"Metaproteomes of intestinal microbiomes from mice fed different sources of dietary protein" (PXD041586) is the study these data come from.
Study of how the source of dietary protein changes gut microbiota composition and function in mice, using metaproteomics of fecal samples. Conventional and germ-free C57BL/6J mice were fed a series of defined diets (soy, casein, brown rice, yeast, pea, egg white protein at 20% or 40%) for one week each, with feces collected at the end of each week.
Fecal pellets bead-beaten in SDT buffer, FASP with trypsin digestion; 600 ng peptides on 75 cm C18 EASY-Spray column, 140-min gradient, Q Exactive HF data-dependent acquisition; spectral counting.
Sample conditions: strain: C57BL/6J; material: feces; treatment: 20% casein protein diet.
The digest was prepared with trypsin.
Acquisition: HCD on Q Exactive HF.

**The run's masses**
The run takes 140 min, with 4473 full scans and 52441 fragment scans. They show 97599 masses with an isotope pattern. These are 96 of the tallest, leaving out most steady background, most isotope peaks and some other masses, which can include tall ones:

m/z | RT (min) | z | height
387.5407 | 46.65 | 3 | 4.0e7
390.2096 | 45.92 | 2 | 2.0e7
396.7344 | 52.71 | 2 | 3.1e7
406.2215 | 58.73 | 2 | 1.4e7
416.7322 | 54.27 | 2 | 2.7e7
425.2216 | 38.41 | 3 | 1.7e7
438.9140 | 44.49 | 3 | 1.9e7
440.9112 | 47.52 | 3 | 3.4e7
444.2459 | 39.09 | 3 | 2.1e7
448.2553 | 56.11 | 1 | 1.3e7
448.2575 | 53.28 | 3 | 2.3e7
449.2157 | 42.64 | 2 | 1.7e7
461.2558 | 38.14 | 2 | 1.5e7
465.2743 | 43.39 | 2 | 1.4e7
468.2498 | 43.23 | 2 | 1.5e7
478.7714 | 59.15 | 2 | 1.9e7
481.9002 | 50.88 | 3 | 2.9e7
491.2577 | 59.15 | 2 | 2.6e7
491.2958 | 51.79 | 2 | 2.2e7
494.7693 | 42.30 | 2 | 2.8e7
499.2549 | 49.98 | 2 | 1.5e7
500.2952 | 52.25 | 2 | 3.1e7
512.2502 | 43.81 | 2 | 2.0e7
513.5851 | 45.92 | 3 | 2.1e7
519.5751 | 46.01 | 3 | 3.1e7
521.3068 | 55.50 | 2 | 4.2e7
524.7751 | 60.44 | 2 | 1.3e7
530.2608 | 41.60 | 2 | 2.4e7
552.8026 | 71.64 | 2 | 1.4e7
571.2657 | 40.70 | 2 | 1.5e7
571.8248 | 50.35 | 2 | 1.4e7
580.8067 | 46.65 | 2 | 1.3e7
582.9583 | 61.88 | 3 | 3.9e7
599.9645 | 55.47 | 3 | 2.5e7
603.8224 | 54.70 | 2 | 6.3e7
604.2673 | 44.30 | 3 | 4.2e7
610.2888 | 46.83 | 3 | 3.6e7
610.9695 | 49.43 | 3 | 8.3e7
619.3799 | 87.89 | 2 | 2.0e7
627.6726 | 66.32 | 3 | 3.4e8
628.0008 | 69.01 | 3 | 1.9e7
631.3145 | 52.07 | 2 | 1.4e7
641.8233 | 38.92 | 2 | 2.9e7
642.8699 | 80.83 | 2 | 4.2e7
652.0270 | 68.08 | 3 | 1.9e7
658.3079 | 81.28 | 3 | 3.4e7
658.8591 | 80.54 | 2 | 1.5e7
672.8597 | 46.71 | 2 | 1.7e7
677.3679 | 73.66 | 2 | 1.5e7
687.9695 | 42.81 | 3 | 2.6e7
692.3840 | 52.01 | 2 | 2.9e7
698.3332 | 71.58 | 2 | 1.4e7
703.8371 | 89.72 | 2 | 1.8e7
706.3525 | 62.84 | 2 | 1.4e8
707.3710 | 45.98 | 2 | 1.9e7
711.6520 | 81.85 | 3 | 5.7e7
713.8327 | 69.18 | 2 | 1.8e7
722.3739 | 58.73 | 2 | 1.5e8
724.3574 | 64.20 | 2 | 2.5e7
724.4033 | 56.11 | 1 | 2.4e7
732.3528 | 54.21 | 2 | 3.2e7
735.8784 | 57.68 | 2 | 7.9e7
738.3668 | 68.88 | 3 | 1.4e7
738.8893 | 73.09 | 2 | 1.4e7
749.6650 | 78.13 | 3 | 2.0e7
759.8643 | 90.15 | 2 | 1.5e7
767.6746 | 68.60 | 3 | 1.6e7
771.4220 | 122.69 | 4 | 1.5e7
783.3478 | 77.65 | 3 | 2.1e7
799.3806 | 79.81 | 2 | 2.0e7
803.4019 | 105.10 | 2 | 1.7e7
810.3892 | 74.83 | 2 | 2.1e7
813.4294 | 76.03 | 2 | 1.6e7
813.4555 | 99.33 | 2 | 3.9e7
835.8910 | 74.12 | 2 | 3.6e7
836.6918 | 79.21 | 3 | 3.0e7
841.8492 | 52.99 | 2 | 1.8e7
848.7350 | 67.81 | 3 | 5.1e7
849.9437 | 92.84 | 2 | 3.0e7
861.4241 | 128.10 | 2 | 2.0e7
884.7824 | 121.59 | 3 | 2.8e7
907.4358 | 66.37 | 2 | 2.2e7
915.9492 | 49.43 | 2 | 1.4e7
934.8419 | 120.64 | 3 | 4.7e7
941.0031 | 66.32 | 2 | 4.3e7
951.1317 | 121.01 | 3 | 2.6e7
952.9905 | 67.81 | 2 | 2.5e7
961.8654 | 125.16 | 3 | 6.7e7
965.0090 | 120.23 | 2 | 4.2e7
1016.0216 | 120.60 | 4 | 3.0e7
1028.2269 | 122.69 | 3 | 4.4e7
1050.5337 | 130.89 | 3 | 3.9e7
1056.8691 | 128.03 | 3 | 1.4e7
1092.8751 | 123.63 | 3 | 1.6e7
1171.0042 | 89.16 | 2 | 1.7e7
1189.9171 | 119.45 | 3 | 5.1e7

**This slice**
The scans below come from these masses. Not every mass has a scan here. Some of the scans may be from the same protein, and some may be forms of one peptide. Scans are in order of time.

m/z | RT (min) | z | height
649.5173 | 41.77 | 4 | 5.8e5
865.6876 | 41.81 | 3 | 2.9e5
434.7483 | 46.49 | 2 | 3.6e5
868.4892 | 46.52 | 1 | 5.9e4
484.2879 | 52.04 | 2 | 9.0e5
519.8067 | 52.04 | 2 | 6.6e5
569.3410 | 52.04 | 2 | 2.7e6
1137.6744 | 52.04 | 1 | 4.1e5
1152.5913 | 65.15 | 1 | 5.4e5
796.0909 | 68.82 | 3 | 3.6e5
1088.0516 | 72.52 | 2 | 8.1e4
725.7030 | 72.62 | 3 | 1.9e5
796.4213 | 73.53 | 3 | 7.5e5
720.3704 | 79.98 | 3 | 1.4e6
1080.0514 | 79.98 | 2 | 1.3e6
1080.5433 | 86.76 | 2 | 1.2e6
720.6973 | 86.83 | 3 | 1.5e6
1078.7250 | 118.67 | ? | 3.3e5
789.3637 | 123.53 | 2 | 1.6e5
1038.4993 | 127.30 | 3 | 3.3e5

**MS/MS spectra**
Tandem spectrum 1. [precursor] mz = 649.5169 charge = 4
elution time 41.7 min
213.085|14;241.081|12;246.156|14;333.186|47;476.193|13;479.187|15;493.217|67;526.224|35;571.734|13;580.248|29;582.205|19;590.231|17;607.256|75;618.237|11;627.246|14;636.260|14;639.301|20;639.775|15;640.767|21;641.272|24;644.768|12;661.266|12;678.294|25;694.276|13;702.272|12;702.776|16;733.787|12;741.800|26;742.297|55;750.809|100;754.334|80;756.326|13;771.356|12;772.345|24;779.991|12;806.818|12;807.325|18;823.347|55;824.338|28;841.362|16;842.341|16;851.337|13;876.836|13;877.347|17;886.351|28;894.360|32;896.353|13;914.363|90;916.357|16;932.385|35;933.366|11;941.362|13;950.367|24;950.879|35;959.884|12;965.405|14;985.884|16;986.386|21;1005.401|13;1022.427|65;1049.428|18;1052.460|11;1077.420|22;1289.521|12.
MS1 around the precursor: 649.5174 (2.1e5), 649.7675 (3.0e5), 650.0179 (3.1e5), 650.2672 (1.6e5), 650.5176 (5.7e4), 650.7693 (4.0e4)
Peaks accounted for:
* 213.085 = internal PD
* 241.081 = b2-H2O
* 246.156 = y2
* 333.186 = y3
* 476.193 = y4-NH3
* 479.187 = internal PDEH
* 493.217 = y4
* 526.224 = b4-H2O
* 571.734 = y11-NH3++
* 580.248 = y11++
* 590.231 = y5-NH3
* 607.256 = y5
* 636.260 = y12-NH3++
* 639.301 = b5-H2O
* 644.768 = y12++
* 661.266 = y6-NH3
* 678.294 = y6
* 702.272 = y13++
* 702.776 = y13++ 13C
* 741.800 = y14-H2O++
* 742.297 = y14-NH3++
* 750.809 = y14++
* 754.334 = b6-H2O
* 772.345 = b6
* 806.818 = b13-H2O++
* 807.325 = y7
* 823.347 = y15-H2O++
* 842.341 = b14-H2O++
* 851.337 = b14++
* 877.347 = y8-NH3
* 886.351 = b15-NH3++
* 894.360 = y8
* 914.363 = b7-H2O
* 932.385 = b7
* 950.367 = b16-H2O++
* 950.879 = b16-NH3++
* 965.405 = y9
* 985.884 = b17-H2O++
* 986.386 = b17-NH3++
* 1005.401 = y10-NH3
* 1022.427 = y10
* 1077.420 = b8-H2O
* 1289.521 = b10-H2O
Peptide: EEERIDC(cam)YPDEHGASEANC(cam)SAR, near certain
From: Sucrase-isomaltase, intestinal (Mgam, A0A571BF69, Mus musculus)

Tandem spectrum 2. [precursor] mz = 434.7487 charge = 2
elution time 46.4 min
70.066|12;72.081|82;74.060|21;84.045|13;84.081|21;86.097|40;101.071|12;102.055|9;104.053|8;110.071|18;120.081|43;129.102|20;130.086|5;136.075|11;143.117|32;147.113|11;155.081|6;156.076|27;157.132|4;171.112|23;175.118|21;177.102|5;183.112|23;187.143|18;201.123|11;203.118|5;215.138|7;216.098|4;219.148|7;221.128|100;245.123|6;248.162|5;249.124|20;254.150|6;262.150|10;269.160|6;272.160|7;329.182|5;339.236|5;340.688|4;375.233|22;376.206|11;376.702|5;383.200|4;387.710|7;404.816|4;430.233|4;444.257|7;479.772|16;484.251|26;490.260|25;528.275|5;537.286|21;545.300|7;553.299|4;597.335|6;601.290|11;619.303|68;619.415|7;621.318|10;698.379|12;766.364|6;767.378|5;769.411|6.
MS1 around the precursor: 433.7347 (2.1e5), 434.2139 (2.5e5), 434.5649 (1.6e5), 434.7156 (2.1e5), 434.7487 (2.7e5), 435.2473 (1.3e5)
Peaks accounted for:
* 72.081 = Imm-V
* 74.060 = Imm-T
* 86.097 = Imm-L/I
* 110.071 = Imm-H
* 143.117 = a2
* 156.076 = y1
* 171.112 = b2
* 254.150 = b3-H2O
* 269.160 = y2
* 272.160 = b3
* 329.182 = internal ITN
* 340.688 = y6-H2O++
* 376.206 = y7-H2O++
* 376.702 = y7-NH3++
* 383.200 = y3
* 484.251 = y4
* 597.335 = y5
* 698.379 = y6
* 769.411 = y7
Peptide: VATITNIH, near certain
From: Sucrase-isomaltase, intestinal (Mgam, A0A571BF69, Mus musculus)

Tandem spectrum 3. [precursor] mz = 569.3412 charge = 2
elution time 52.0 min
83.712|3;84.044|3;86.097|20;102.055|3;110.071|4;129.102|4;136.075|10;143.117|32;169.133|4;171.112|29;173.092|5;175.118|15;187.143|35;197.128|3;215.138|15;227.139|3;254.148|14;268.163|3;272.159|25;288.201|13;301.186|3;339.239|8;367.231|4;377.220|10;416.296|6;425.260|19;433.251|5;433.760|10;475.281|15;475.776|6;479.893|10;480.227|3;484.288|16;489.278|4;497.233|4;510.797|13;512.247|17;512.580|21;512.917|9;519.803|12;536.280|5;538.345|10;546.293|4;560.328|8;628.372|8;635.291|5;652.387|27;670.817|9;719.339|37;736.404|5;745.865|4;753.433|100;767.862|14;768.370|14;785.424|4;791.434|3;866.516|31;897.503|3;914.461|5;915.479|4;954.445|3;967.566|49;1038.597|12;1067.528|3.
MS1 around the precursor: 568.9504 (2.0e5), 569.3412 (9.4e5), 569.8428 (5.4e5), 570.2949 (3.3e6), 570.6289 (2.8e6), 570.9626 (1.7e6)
Against scan 2, this peptide measures about 269.18 Da heavier. Shared peaks include that scan's b2 and b3. Shifted by that mass: scan 2's y1 to 425.260 (y3 here), y2 to 538.345 (y4 here), y3 to 652.387 (y5 here), y4 to 753.433 (y6 here), y5 to 866.516 (y7 here).
Peaks accounted for:
* 86.097 = Imm-L/I
* 110.071 = Imm-H
* 143.117 = a2
* 171.112 = b2
* 173.092 = internal AT
* 175.118 = y1
* 187.143 = internal TI-CO
* 197.128 = internal TI-H2O
* 215.138 = internal TI
* 254.148 = b3-H2O
* 272.159 = b3
* 288.201 = y2
* 367.231 = b4-H2O
* 377.220 = y6++
* 425.260 = y3
* 433.760 = y7++
* 475.281 = y8-H2O++
* 475.776 = y8-NH3++
* 484.288 = y8++
* 510.797 = y9-H2O++
* 519.803 = y9++
* 538.345 = y4
* 560.328 = parent-H2O++
* 652.387 = y5
* 736.404 = y6-NH3
* 753.433 = y6
* 866.516 = y7
* 967.566 = y8
* 1038.597 = y9
Peptide: VATITNIHLR, near certain
From: Sucrase-isomaltase, intestinal (Mgam, A0A571BF69, Mus musculus)

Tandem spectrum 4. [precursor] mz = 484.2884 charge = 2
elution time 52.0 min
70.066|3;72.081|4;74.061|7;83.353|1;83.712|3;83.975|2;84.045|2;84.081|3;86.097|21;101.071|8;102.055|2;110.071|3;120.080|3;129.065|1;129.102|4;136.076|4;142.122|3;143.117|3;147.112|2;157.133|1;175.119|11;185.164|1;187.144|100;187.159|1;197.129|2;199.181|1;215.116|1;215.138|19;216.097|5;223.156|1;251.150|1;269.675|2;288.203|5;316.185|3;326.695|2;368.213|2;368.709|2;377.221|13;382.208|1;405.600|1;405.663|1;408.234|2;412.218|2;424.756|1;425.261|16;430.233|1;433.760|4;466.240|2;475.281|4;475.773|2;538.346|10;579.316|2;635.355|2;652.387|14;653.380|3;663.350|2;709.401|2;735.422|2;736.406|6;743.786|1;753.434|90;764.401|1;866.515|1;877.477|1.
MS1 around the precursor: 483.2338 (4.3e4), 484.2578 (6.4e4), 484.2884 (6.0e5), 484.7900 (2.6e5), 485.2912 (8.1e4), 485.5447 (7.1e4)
Against scan 3, this peptide measures about 170.11 Da lighter. The two peak together, so the shorter may have broken off the longer in the ion source. Shared peaks include that scan's y2, y3, y4, y5, y6, y6++, y7 and y7++.
Peaks accounted for:
* 74.061 = a1
* 86.097 = Imm-L/I
* 110.071 = Imm-H
* 175.119 = y1
* 187.144 = a2
* 197.129 = b2-H2O
* 215.138 = b2
* 216.097 = internal TN
* 223.156 = internal IH-CO
* 251.150 = internal IH
* 269.675 = y4++
* 288.203 = y2
* 316.185 = b3
* 326.695 = y5++
* 368.213 = y6-H2O++
* 368.709 = y6-NH3++
* 377.221 = y6++
* 408.234 = y3-NH3
* 412.218 = b4-H2O
* 424.756 = y7-H2O++
* 425.261 = y3
* 430.233 = b4
* 433.760 = y7++
* 466.240 = internal TNIH
* 475.281 = parent-H2O++
* 475.773 = parent-NH3++
* 538.346 = y4
* 635.355 = y5-NH3
* 652.387 = y5
* 663.350 = b6-NH3
* 735.422 = y6-H2O
* 736.406 = y6-NH3
* 753.434 = y6
* 866.515 = y7
Peptide: TITNIHLR, near certain
From: Sucrase-isomaltase, intestinal (Mgam, A0A571BF69, Mus musculus)

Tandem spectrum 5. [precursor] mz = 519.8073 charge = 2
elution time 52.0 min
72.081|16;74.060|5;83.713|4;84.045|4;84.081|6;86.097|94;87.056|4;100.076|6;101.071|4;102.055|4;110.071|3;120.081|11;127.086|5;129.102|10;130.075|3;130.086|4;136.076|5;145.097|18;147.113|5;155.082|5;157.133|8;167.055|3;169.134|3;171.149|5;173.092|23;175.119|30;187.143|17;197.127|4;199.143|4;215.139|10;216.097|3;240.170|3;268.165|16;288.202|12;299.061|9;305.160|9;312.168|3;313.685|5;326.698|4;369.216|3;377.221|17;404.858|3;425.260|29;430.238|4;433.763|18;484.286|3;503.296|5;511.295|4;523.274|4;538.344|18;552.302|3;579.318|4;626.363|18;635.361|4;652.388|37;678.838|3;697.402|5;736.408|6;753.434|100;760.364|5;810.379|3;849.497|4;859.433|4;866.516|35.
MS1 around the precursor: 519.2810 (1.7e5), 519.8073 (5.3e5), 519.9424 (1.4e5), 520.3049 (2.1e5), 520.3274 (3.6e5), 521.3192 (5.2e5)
Compared with scan 4, this peptide measures about 71.04 Da heavier. The two peak together, so the shorter may have broken off the longer in the ion source. Recurring here: that scan's y3, y4, y5, y5++, y6, y6++, y7 and y7++.
Peaks accounted for:
* 74.060 = Imm-T
* 86.097 = Imm-L/I
* 87.056 = Imm-N
* 110.071 = Imm-H
* 145.097 = a2
* 155.082 = b2-H2O
* 173.092 = b2
* 175.119 = y1
* 187.143 = internal TI-CO
* 197.127 = internal TI-H2O
* 215.139 = internal TI
* 216.097 = internal TN
* 268.165 = b3-H2O
* 288.202 = y2
* 326.698 = y5++
* 369.216 = b4-H2O
* 377.221 = y6++
* 425.260 = y3
* 433.763 = y7++
* 484.286 = y8++
* 511.295 = parent-NH3++
* 538.344 = y4
* 635.361 = y5-NH3
* 652.388 = y5
* 736.408 = y6-NH3
* 753.434 = y6
* 849.497 = y7-NH3
* 866.516 = y7
Peptide: ATITNIHLR, near certain
From: Sucrase-isomaltase, intestinal (Mgam, A0A571BF69, Mus musculus)

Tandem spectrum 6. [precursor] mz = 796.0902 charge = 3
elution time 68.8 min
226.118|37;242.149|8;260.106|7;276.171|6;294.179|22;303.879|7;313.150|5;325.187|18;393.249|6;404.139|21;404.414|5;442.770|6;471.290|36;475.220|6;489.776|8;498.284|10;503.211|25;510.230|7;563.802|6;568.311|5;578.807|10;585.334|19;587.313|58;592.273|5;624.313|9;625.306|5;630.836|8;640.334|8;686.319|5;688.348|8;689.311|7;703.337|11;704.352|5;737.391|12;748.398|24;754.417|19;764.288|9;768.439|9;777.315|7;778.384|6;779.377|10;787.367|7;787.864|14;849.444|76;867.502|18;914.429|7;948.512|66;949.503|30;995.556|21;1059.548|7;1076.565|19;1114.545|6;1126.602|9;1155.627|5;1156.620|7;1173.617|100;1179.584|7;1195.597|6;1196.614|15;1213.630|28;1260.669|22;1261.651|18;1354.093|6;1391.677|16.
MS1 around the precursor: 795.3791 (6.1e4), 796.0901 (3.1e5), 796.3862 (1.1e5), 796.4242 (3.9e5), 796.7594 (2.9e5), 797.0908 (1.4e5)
Peaks accounted for:
* 226.118 = internal PQ
* 242.149 = internal LQ
* 260.106 = internal QM
* 313.150 = internal SPQ
* 325.187 = internal PQV
* 471.290 = y4
* 489.776 = b9-NH3++
* 498.284 = b9++
* 563.802 = b10++
* 568.311 = y5-NH3
* 578.807 = y10-NH3++
* 585.334 = y5
* 587.313 = y10++
* 624.313 = b6-NH3
* 630.836 = y11++
* 703.337 = internal PQVTYN
* 737.391 = b7-NH3
* 748.398 = y6
* 754.417 = b7
* 849.444 = y7
* 867.502 = b8
* 948.512 = y8
* 995.556 = b9
* 1059.548 = y9-NH3
* 1076.565 = y9
* 1126.602 = b10
* 1155.627 = y10-H2O
* 1156.620 = y10-H2O 13C
* 1173.617 = y10
* 1196.614 = b11-NH3
* 1213.630 = b11
* 1260.669 = y11
* 1391.677 = y12
Peptide: VKQNGNLLQMSPQVTYNPNLK, near certain
From: Sucrase-isomaltase, intestinal (Mgam, A0A571BF69, Mus musculus)

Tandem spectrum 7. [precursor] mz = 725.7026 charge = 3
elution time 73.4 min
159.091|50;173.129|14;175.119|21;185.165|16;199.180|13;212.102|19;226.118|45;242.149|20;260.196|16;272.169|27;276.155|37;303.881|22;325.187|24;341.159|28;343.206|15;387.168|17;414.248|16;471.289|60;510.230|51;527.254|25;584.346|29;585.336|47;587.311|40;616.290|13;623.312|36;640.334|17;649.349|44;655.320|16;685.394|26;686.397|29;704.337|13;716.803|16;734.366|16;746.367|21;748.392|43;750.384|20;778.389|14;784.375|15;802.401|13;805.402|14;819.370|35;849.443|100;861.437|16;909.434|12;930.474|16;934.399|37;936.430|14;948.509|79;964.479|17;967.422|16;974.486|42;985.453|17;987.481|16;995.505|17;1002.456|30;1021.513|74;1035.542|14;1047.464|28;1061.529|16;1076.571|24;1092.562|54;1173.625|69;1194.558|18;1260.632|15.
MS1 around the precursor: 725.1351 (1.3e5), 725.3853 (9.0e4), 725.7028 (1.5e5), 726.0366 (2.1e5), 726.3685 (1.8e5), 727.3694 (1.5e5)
Compared with scan 6, this peptide measures about 211.16 Da lighter. The peaks in common include scan 6's y4, y5, y6, y7, y8, y9, y10 and y10++. Shifted by that mass: scan 6's b11 to 1002.456 (b9 here).
Peaks accounted for:
* 260.196 = y2
* 325.187 = internal PQV
* 471.289 = y4
* 510.230 = b5-NH3
* 527.254 = b5
* 585.336 = y5
* 587.311 = y10++
* 623.312 = b6-NH3
* 640.334 = b6
* 704.337 = y12++
* 748.392 = y6
* 750.384 = b7-H2O
* 849.443 = y7
* 948.509 = y8
* 985.453 = b9-NH3
* 1002.456 = b9
* 1076.571 = y9
* 1173.625 = y10
* 1260.632 = y11
Peptide: QNGNLLQM(ox)SPQVTYNPNLK, near certain
From: Sucrase-isomaltase, intestinal (Mgam, A0A571BF69, Mus musculus)

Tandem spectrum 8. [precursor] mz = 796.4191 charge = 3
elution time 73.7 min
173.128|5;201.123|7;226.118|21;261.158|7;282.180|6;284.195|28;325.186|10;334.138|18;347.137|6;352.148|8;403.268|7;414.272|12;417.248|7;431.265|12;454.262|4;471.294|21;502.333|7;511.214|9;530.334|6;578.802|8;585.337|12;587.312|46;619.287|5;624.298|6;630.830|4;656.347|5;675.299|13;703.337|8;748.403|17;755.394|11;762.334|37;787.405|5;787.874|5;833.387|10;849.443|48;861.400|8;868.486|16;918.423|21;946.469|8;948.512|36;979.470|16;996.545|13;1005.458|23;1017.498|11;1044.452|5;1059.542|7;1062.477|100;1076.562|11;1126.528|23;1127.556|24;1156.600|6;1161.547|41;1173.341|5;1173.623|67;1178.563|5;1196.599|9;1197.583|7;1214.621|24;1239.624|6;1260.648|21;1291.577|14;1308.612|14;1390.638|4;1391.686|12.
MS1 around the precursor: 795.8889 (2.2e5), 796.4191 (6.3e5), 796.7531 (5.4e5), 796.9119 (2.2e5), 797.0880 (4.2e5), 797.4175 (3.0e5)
Against scan 6, this peptide measures about 0.99 Da heavier. The peaks in common include that scan's y7, y8, y9, y10, y10++, y11, y11++ and y12. Shifted by that mass: scan 6's b7 to 755.394, b8 to 868.486, b9 to 996.545, b11 to 1214.621.
Peaks accounted for:
* 173.128 = internal VT-CO
* 201.123 = internal VT
* 226.118 = internal PQ
* 325.186 = internal PQV
* 347.137 = internal QMS
* 454.262 = y4-NH3
* 471.294 = y4
* 578.802 = y10-NH3++
* 585.337 = y5
* 587.312 = y10++
* 624.298 = b6-H2O
* 630.830 = y11++
* 656.347 = b12++
* 703.337 = internal PQVTYN
* 748.403 = y6
* 755.394 = b7
* 849.443 = y7
* 868.486 = b8
* 948.512 = y8
* 996.545 = b9
* 1059.542 = y9-NH3
* 1076.562 = y9
* 1156.600 = y10-NH3
* 1173.623 = y10
* 1196.599 = b11-H2O
* 1197.583 = b11-NH3
* 1214.621 = b11
* 1260.648 = y11
* 1391.686 = y12
Peptide: VKQN(deam)GNLLQMSPQVTYNPNLK, likely; or VKQNGN(deam)LLQMSPQVTYNPNLK, long shot
From: Sucrase-isomaltase, intestinal (Mgam, A0A571BF69, Mus musculus)

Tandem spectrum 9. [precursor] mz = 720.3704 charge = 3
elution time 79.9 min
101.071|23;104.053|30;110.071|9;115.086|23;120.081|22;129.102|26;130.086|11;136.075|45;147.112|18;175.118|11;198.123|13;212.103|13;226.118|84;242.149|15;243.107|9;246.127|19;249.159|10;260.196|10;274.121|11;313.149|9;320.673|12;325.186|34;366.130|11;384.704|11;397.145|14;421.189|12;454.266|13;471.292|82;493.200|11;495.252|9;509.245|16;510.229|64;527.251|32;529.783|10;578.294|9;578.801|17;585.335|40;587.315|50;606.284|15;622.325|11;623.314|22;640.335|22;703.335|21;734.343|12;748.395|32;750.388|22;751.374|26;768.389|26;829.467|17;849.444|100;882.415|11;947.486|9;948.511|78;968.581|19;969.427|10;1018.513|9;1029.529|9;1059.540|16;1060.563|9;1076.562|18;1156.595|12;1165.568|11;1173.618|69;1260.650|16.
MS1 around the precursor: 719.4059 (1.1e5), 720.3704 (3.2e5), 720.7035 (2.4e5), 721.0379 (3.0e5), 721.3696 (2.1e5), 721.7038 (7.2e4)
Compared with scan 7, this peptide measures about 16.00 Da lighter. Recurring here: that scan's y5, y6, y7, y8, y9, y10, y10++ and y11.
Peaks accounted for:
* 101.071 = a1
* 104.053 = Imm-M
* 129.102 = y1-H2O
* 130.086 = y1-NH3
* 136.075 = Imm-Y
* 147.112 = y1
* 198.123 = internal PQ-CO
* 212.103 = internal NP
* 226.118 = internal PQ
* 242.149 = internal LQ
* 243.107 = b2
* 260.196 = y2
* 313.149 = internal SPQ
* 325.186 = internal PQV
* 397.145 = b4-NH3
* 454.266 = y4-NH3
* 471.292 = y4
* 509.245 = b5-H2O
* 510.229 = b5-NH3
* 527.251 = b5
* 529.783 = y9-H2O++
* 578.801 = y10-NH3++
* 585.335 = y5
* 587.315 = y10++
* 622.325 = b6-H2O
* 623.314 = b6-NH3
* 640.335 = b6
* 703.335 = internal PQVTYN
* 748.395 = y6
* 750.388 = b7-H2O
* 751.374 = b7-NH3
* 768.389 = b7
* 849.444 = y7
* 882.415 = b8-NH3
* 948.511 = y8
* 969.427 = b9-NH3
* 1059.540 = y9-NH3
* 1076.562 = y9
* 1156.595 = y10-NH3
* 1173.618 = y10
* 1260.650 = y11
Peptide: QNGNLLQMSPQVTYNPNLK, near certain
From: Sucrase-isomaltase, intestinal (Mgam, A0A571BF69, Mus musculus)

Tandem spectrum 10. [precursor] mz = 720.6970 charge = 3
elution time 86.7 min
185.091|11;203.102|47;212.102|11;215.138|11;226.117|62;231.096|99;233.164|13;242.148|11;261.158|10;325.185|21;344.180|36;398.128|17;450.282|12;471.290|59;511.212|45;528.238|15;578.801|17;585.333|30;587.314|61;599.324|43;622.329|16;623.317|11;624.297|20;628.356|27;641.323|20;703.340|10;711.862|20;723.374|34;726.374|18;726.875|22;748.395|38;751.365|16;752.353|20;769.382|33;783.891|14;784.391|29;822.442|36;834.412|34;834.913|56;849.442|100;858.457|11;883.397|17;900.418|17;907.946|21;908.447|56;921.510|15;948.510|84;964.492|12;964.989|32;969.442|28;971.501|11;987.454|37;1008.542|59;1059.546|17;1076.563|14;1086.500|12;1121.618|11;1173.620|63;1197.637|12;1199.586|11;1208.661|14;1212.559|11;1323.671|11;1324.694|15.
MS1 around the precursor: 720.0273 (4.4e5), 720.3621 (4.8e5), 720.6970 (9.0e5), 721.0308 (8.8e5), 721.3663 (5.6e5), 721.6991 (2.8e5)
Compared with scan 9, the neutral mass is about 0.98 Da heavier. Shared peaks include scan 9's y4, y5, y6, y7, y8, y9, y10 and y10++. Moved by the same mass: scan 9's b5 to 528.238, b6 to 641.323, b7 to 769.382.
Peaks accounted for:
* 185.091 = internal SP
* 212.102 = internal NP
* 226.117 = internal PQ
* 242.148 = internal LQ
* 325.185 = internal PQV
* 398.128 = b4-NH3
* 471.290 = y4
* 511.212 = b5-NH3
* 528.238 = b5
* 578.801 = y10-NH3++
* 585.333 = y5
* 587.314 = y10++
* 623.317 = b6-H2O
* 624.297 = b6-NH3
* 641.323 = b6
* 703.340 = internal PQVTYN
* 748.395 = y6
* 751.365 = b7-H2O
* 752.353 = b7-NH3
* 769.382 = b7
* 849.442 = y7
* 883.397 = b8-NH3
* 900.418 = b8
* 948.510 = y8
* 969.442 = b9-H2O
* 987.454 = b9
* 1059.546 = y9-NH3
* 1076.563 = y9
* 1173.620 = y10
* 1212.559 = b11
Peptide: QN(deam)GNLLQMSPQVTYNPNLK, very likely; or QNGN(deam)LLQMSPQVTYNPNLK, long shot
From: Sucrase-isomaltase, intestinal (Mgam, A0A571BF69, Mus musculus)

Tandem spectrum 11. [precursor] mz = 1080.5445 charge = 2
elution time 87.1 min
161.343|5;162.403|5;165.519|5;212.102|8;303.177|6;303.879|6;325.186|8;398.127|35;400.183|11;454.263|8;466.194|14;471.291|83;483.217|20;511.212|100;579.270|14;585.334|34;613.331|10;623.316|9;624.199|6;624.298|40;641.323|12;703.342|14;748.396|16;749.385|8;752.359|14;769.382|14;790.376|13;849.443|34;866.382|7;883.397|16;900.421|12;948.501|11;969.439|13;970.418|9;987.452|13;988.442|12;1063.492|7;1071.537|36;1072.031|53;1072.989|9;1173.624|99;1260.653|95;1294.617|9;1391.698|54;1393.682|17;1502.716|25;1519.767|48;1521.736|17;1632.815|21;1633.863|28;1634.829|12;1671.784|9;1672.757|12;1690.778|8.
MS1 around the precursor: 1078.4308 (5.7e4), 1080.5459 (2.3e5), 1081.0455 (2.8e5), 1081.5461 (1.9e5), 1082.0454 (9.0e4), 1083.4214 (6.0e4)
Same neutral mass as scan 10, at another charge and at about the same time. Recurring here: scan 10's b7, b8, b9, y4, y5, y6, y7 and y10.
Peaks accounted for:
* 212.102 = internal NP
* 325.186 = internal PQV
* 398.127 = b4-NH3
* 400.183 = internal N(deam)GNL
* 454.263 = y4-NH3
* 471.291 = y4
* 511.212 = b5-NH3
* 585.334 = y5
* 613.331 = a6
* 623.316 = b6-H2O
* 624.298 = b6-NH3
* 641.323 = b6
* 703.342 = internal PQVTYN
* 748.396 = y6
* 752.359 = b7-NH3
* 769.382 = b7
* 849.443 = y7
* 883.397 = b8-NH3
* 900.421 = b8
* 969.439 = b9-H2O
* 970.418 = b9-NH3
* 987.452 = b9
* 1071.537 = parent-H2O++
* 1072.031 = parent-NH3++
* 1173.624 = y10
* 1260.653 = y11
* 1391.698 = y12
* 1502.716 = y13-NH3
* 1671.784 = b15-H2O
* 1672.757 = b15-NH3
Peptide: QN(deam)GNLLQMSPQVTYNPNLK, very likely; or QNGN(deam)LLQMSPQVTYNPNLK, long shot
From: Sucrase-isomaltase, intestinal (Mgam, A0A571BF69, Mus musculus)

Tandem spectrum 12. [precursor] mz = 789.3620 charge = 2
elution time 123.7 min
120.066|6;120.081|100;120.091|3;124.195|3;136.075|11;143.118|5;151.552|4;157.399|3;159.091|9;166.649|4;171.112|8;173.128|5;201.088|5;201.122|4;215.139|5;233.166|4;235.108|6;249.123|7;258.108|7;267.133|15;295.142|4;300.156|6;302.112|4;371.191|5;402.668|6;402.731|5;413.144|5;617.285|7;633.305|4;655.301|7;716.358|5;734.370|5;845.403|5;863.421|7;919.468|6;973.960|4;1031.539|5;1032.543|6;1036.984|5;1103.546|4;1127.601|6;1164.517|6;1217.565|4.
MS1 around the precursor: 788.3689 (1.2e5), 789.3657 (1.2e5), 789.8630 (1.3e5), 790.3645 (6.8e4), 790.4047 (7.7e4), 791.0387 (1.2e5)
Peaks accounted for:
* 120.066 = y1
* 120.081 = Imm-F
* 136.075 = Imm-Y
* 143.118 = a2
* 159.091 = Imm-W
* 171.112 = b2
* 173.128 = internal TV-CO
* 201.088 = internal EA
* 201.122 = internal TV
* 235.108 = internal AY
* 249.123 = y2-H2O
* 258.108 = internal GEA
* 267.133 = y2
* 295.142 = internal FF
* 300.156 = b3
* 302.112 = internal WD
* 371.191 = b4
* 716.358 = b7-H2O
* 734.370 = b7
* 845.403 = b8-H2O
* 1164.517 = b10
Peptide: LGEAYTVEWDFFT, near certain
From: Sucrase-isomaltase, intestinal (Mgam, A0A571BF69, Mus musculus)

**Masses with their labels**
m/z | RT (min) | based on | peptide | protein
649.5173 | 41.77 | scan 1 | EEERIDC(cam)YPDEHGASEANC(cam)SAR | Mgam
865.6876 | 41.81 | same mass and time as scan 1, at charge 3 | EEERIDC(cam)YPDEHGASEANC(cam)SAR | Mgam
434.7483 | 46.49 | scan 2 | VATITNIH | Mgam
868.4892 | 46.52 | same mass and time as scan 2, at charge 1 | VATITNIH | Mgam
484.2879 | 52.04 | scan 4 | TITNIHLR | Mgam
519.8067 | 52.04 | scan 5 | ATITNIHLR | Mgam
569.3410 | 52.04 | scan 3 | VATITNIHLR | Mgam
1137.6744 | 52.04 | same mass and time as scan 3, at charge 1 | VATITNIHLR | Mgam
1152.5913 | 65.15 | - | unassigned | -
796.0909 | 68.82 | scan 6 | VKQNGNLLQMSPQVTYNPNLK | Mgam
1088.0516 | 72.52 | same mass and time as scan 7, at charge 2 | QNGNLLQM(ox)SPQVTYNPNLK | Mgam
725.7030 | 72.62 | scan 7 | QNGNLLQM(ox)SPQVTYNPNLK | Mgam
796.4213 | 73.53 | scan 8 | VKQN(deam)GNLLQMSPQVTYNPNLK (site uncertain) | Mgam
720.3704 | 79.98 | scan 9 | QNGNLLQMSPQVTYNPNLK | Mgam
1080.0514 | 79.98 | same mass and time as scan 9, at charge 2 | QNGNLLQMSPQVTYNPNLK | Mgam
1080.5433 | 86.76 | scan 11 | QN(deam)GNLLQMSPQVTYNPNLK (site uncertain) | Mgam
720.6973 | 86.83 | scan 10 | QN(deam)GNLLQMSPQVTYNPNLK (site uncertain) | Mgam
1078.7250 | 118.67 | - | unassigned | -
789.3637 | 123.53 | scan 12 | LGEAYTVEWDFFT | Mgam
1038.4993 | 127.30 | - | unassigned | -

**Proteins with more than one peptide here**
- Scans 1, 2, 3, 4, 5, 6, 7, 8, 9, 10, 11 and 12: 8 peptides of Sucrase-isomaltase, intestinal (Mgam, A0A571BF69, Mus musculus). These scans cover residues 889-932 and 934-955 of its 3616 residues.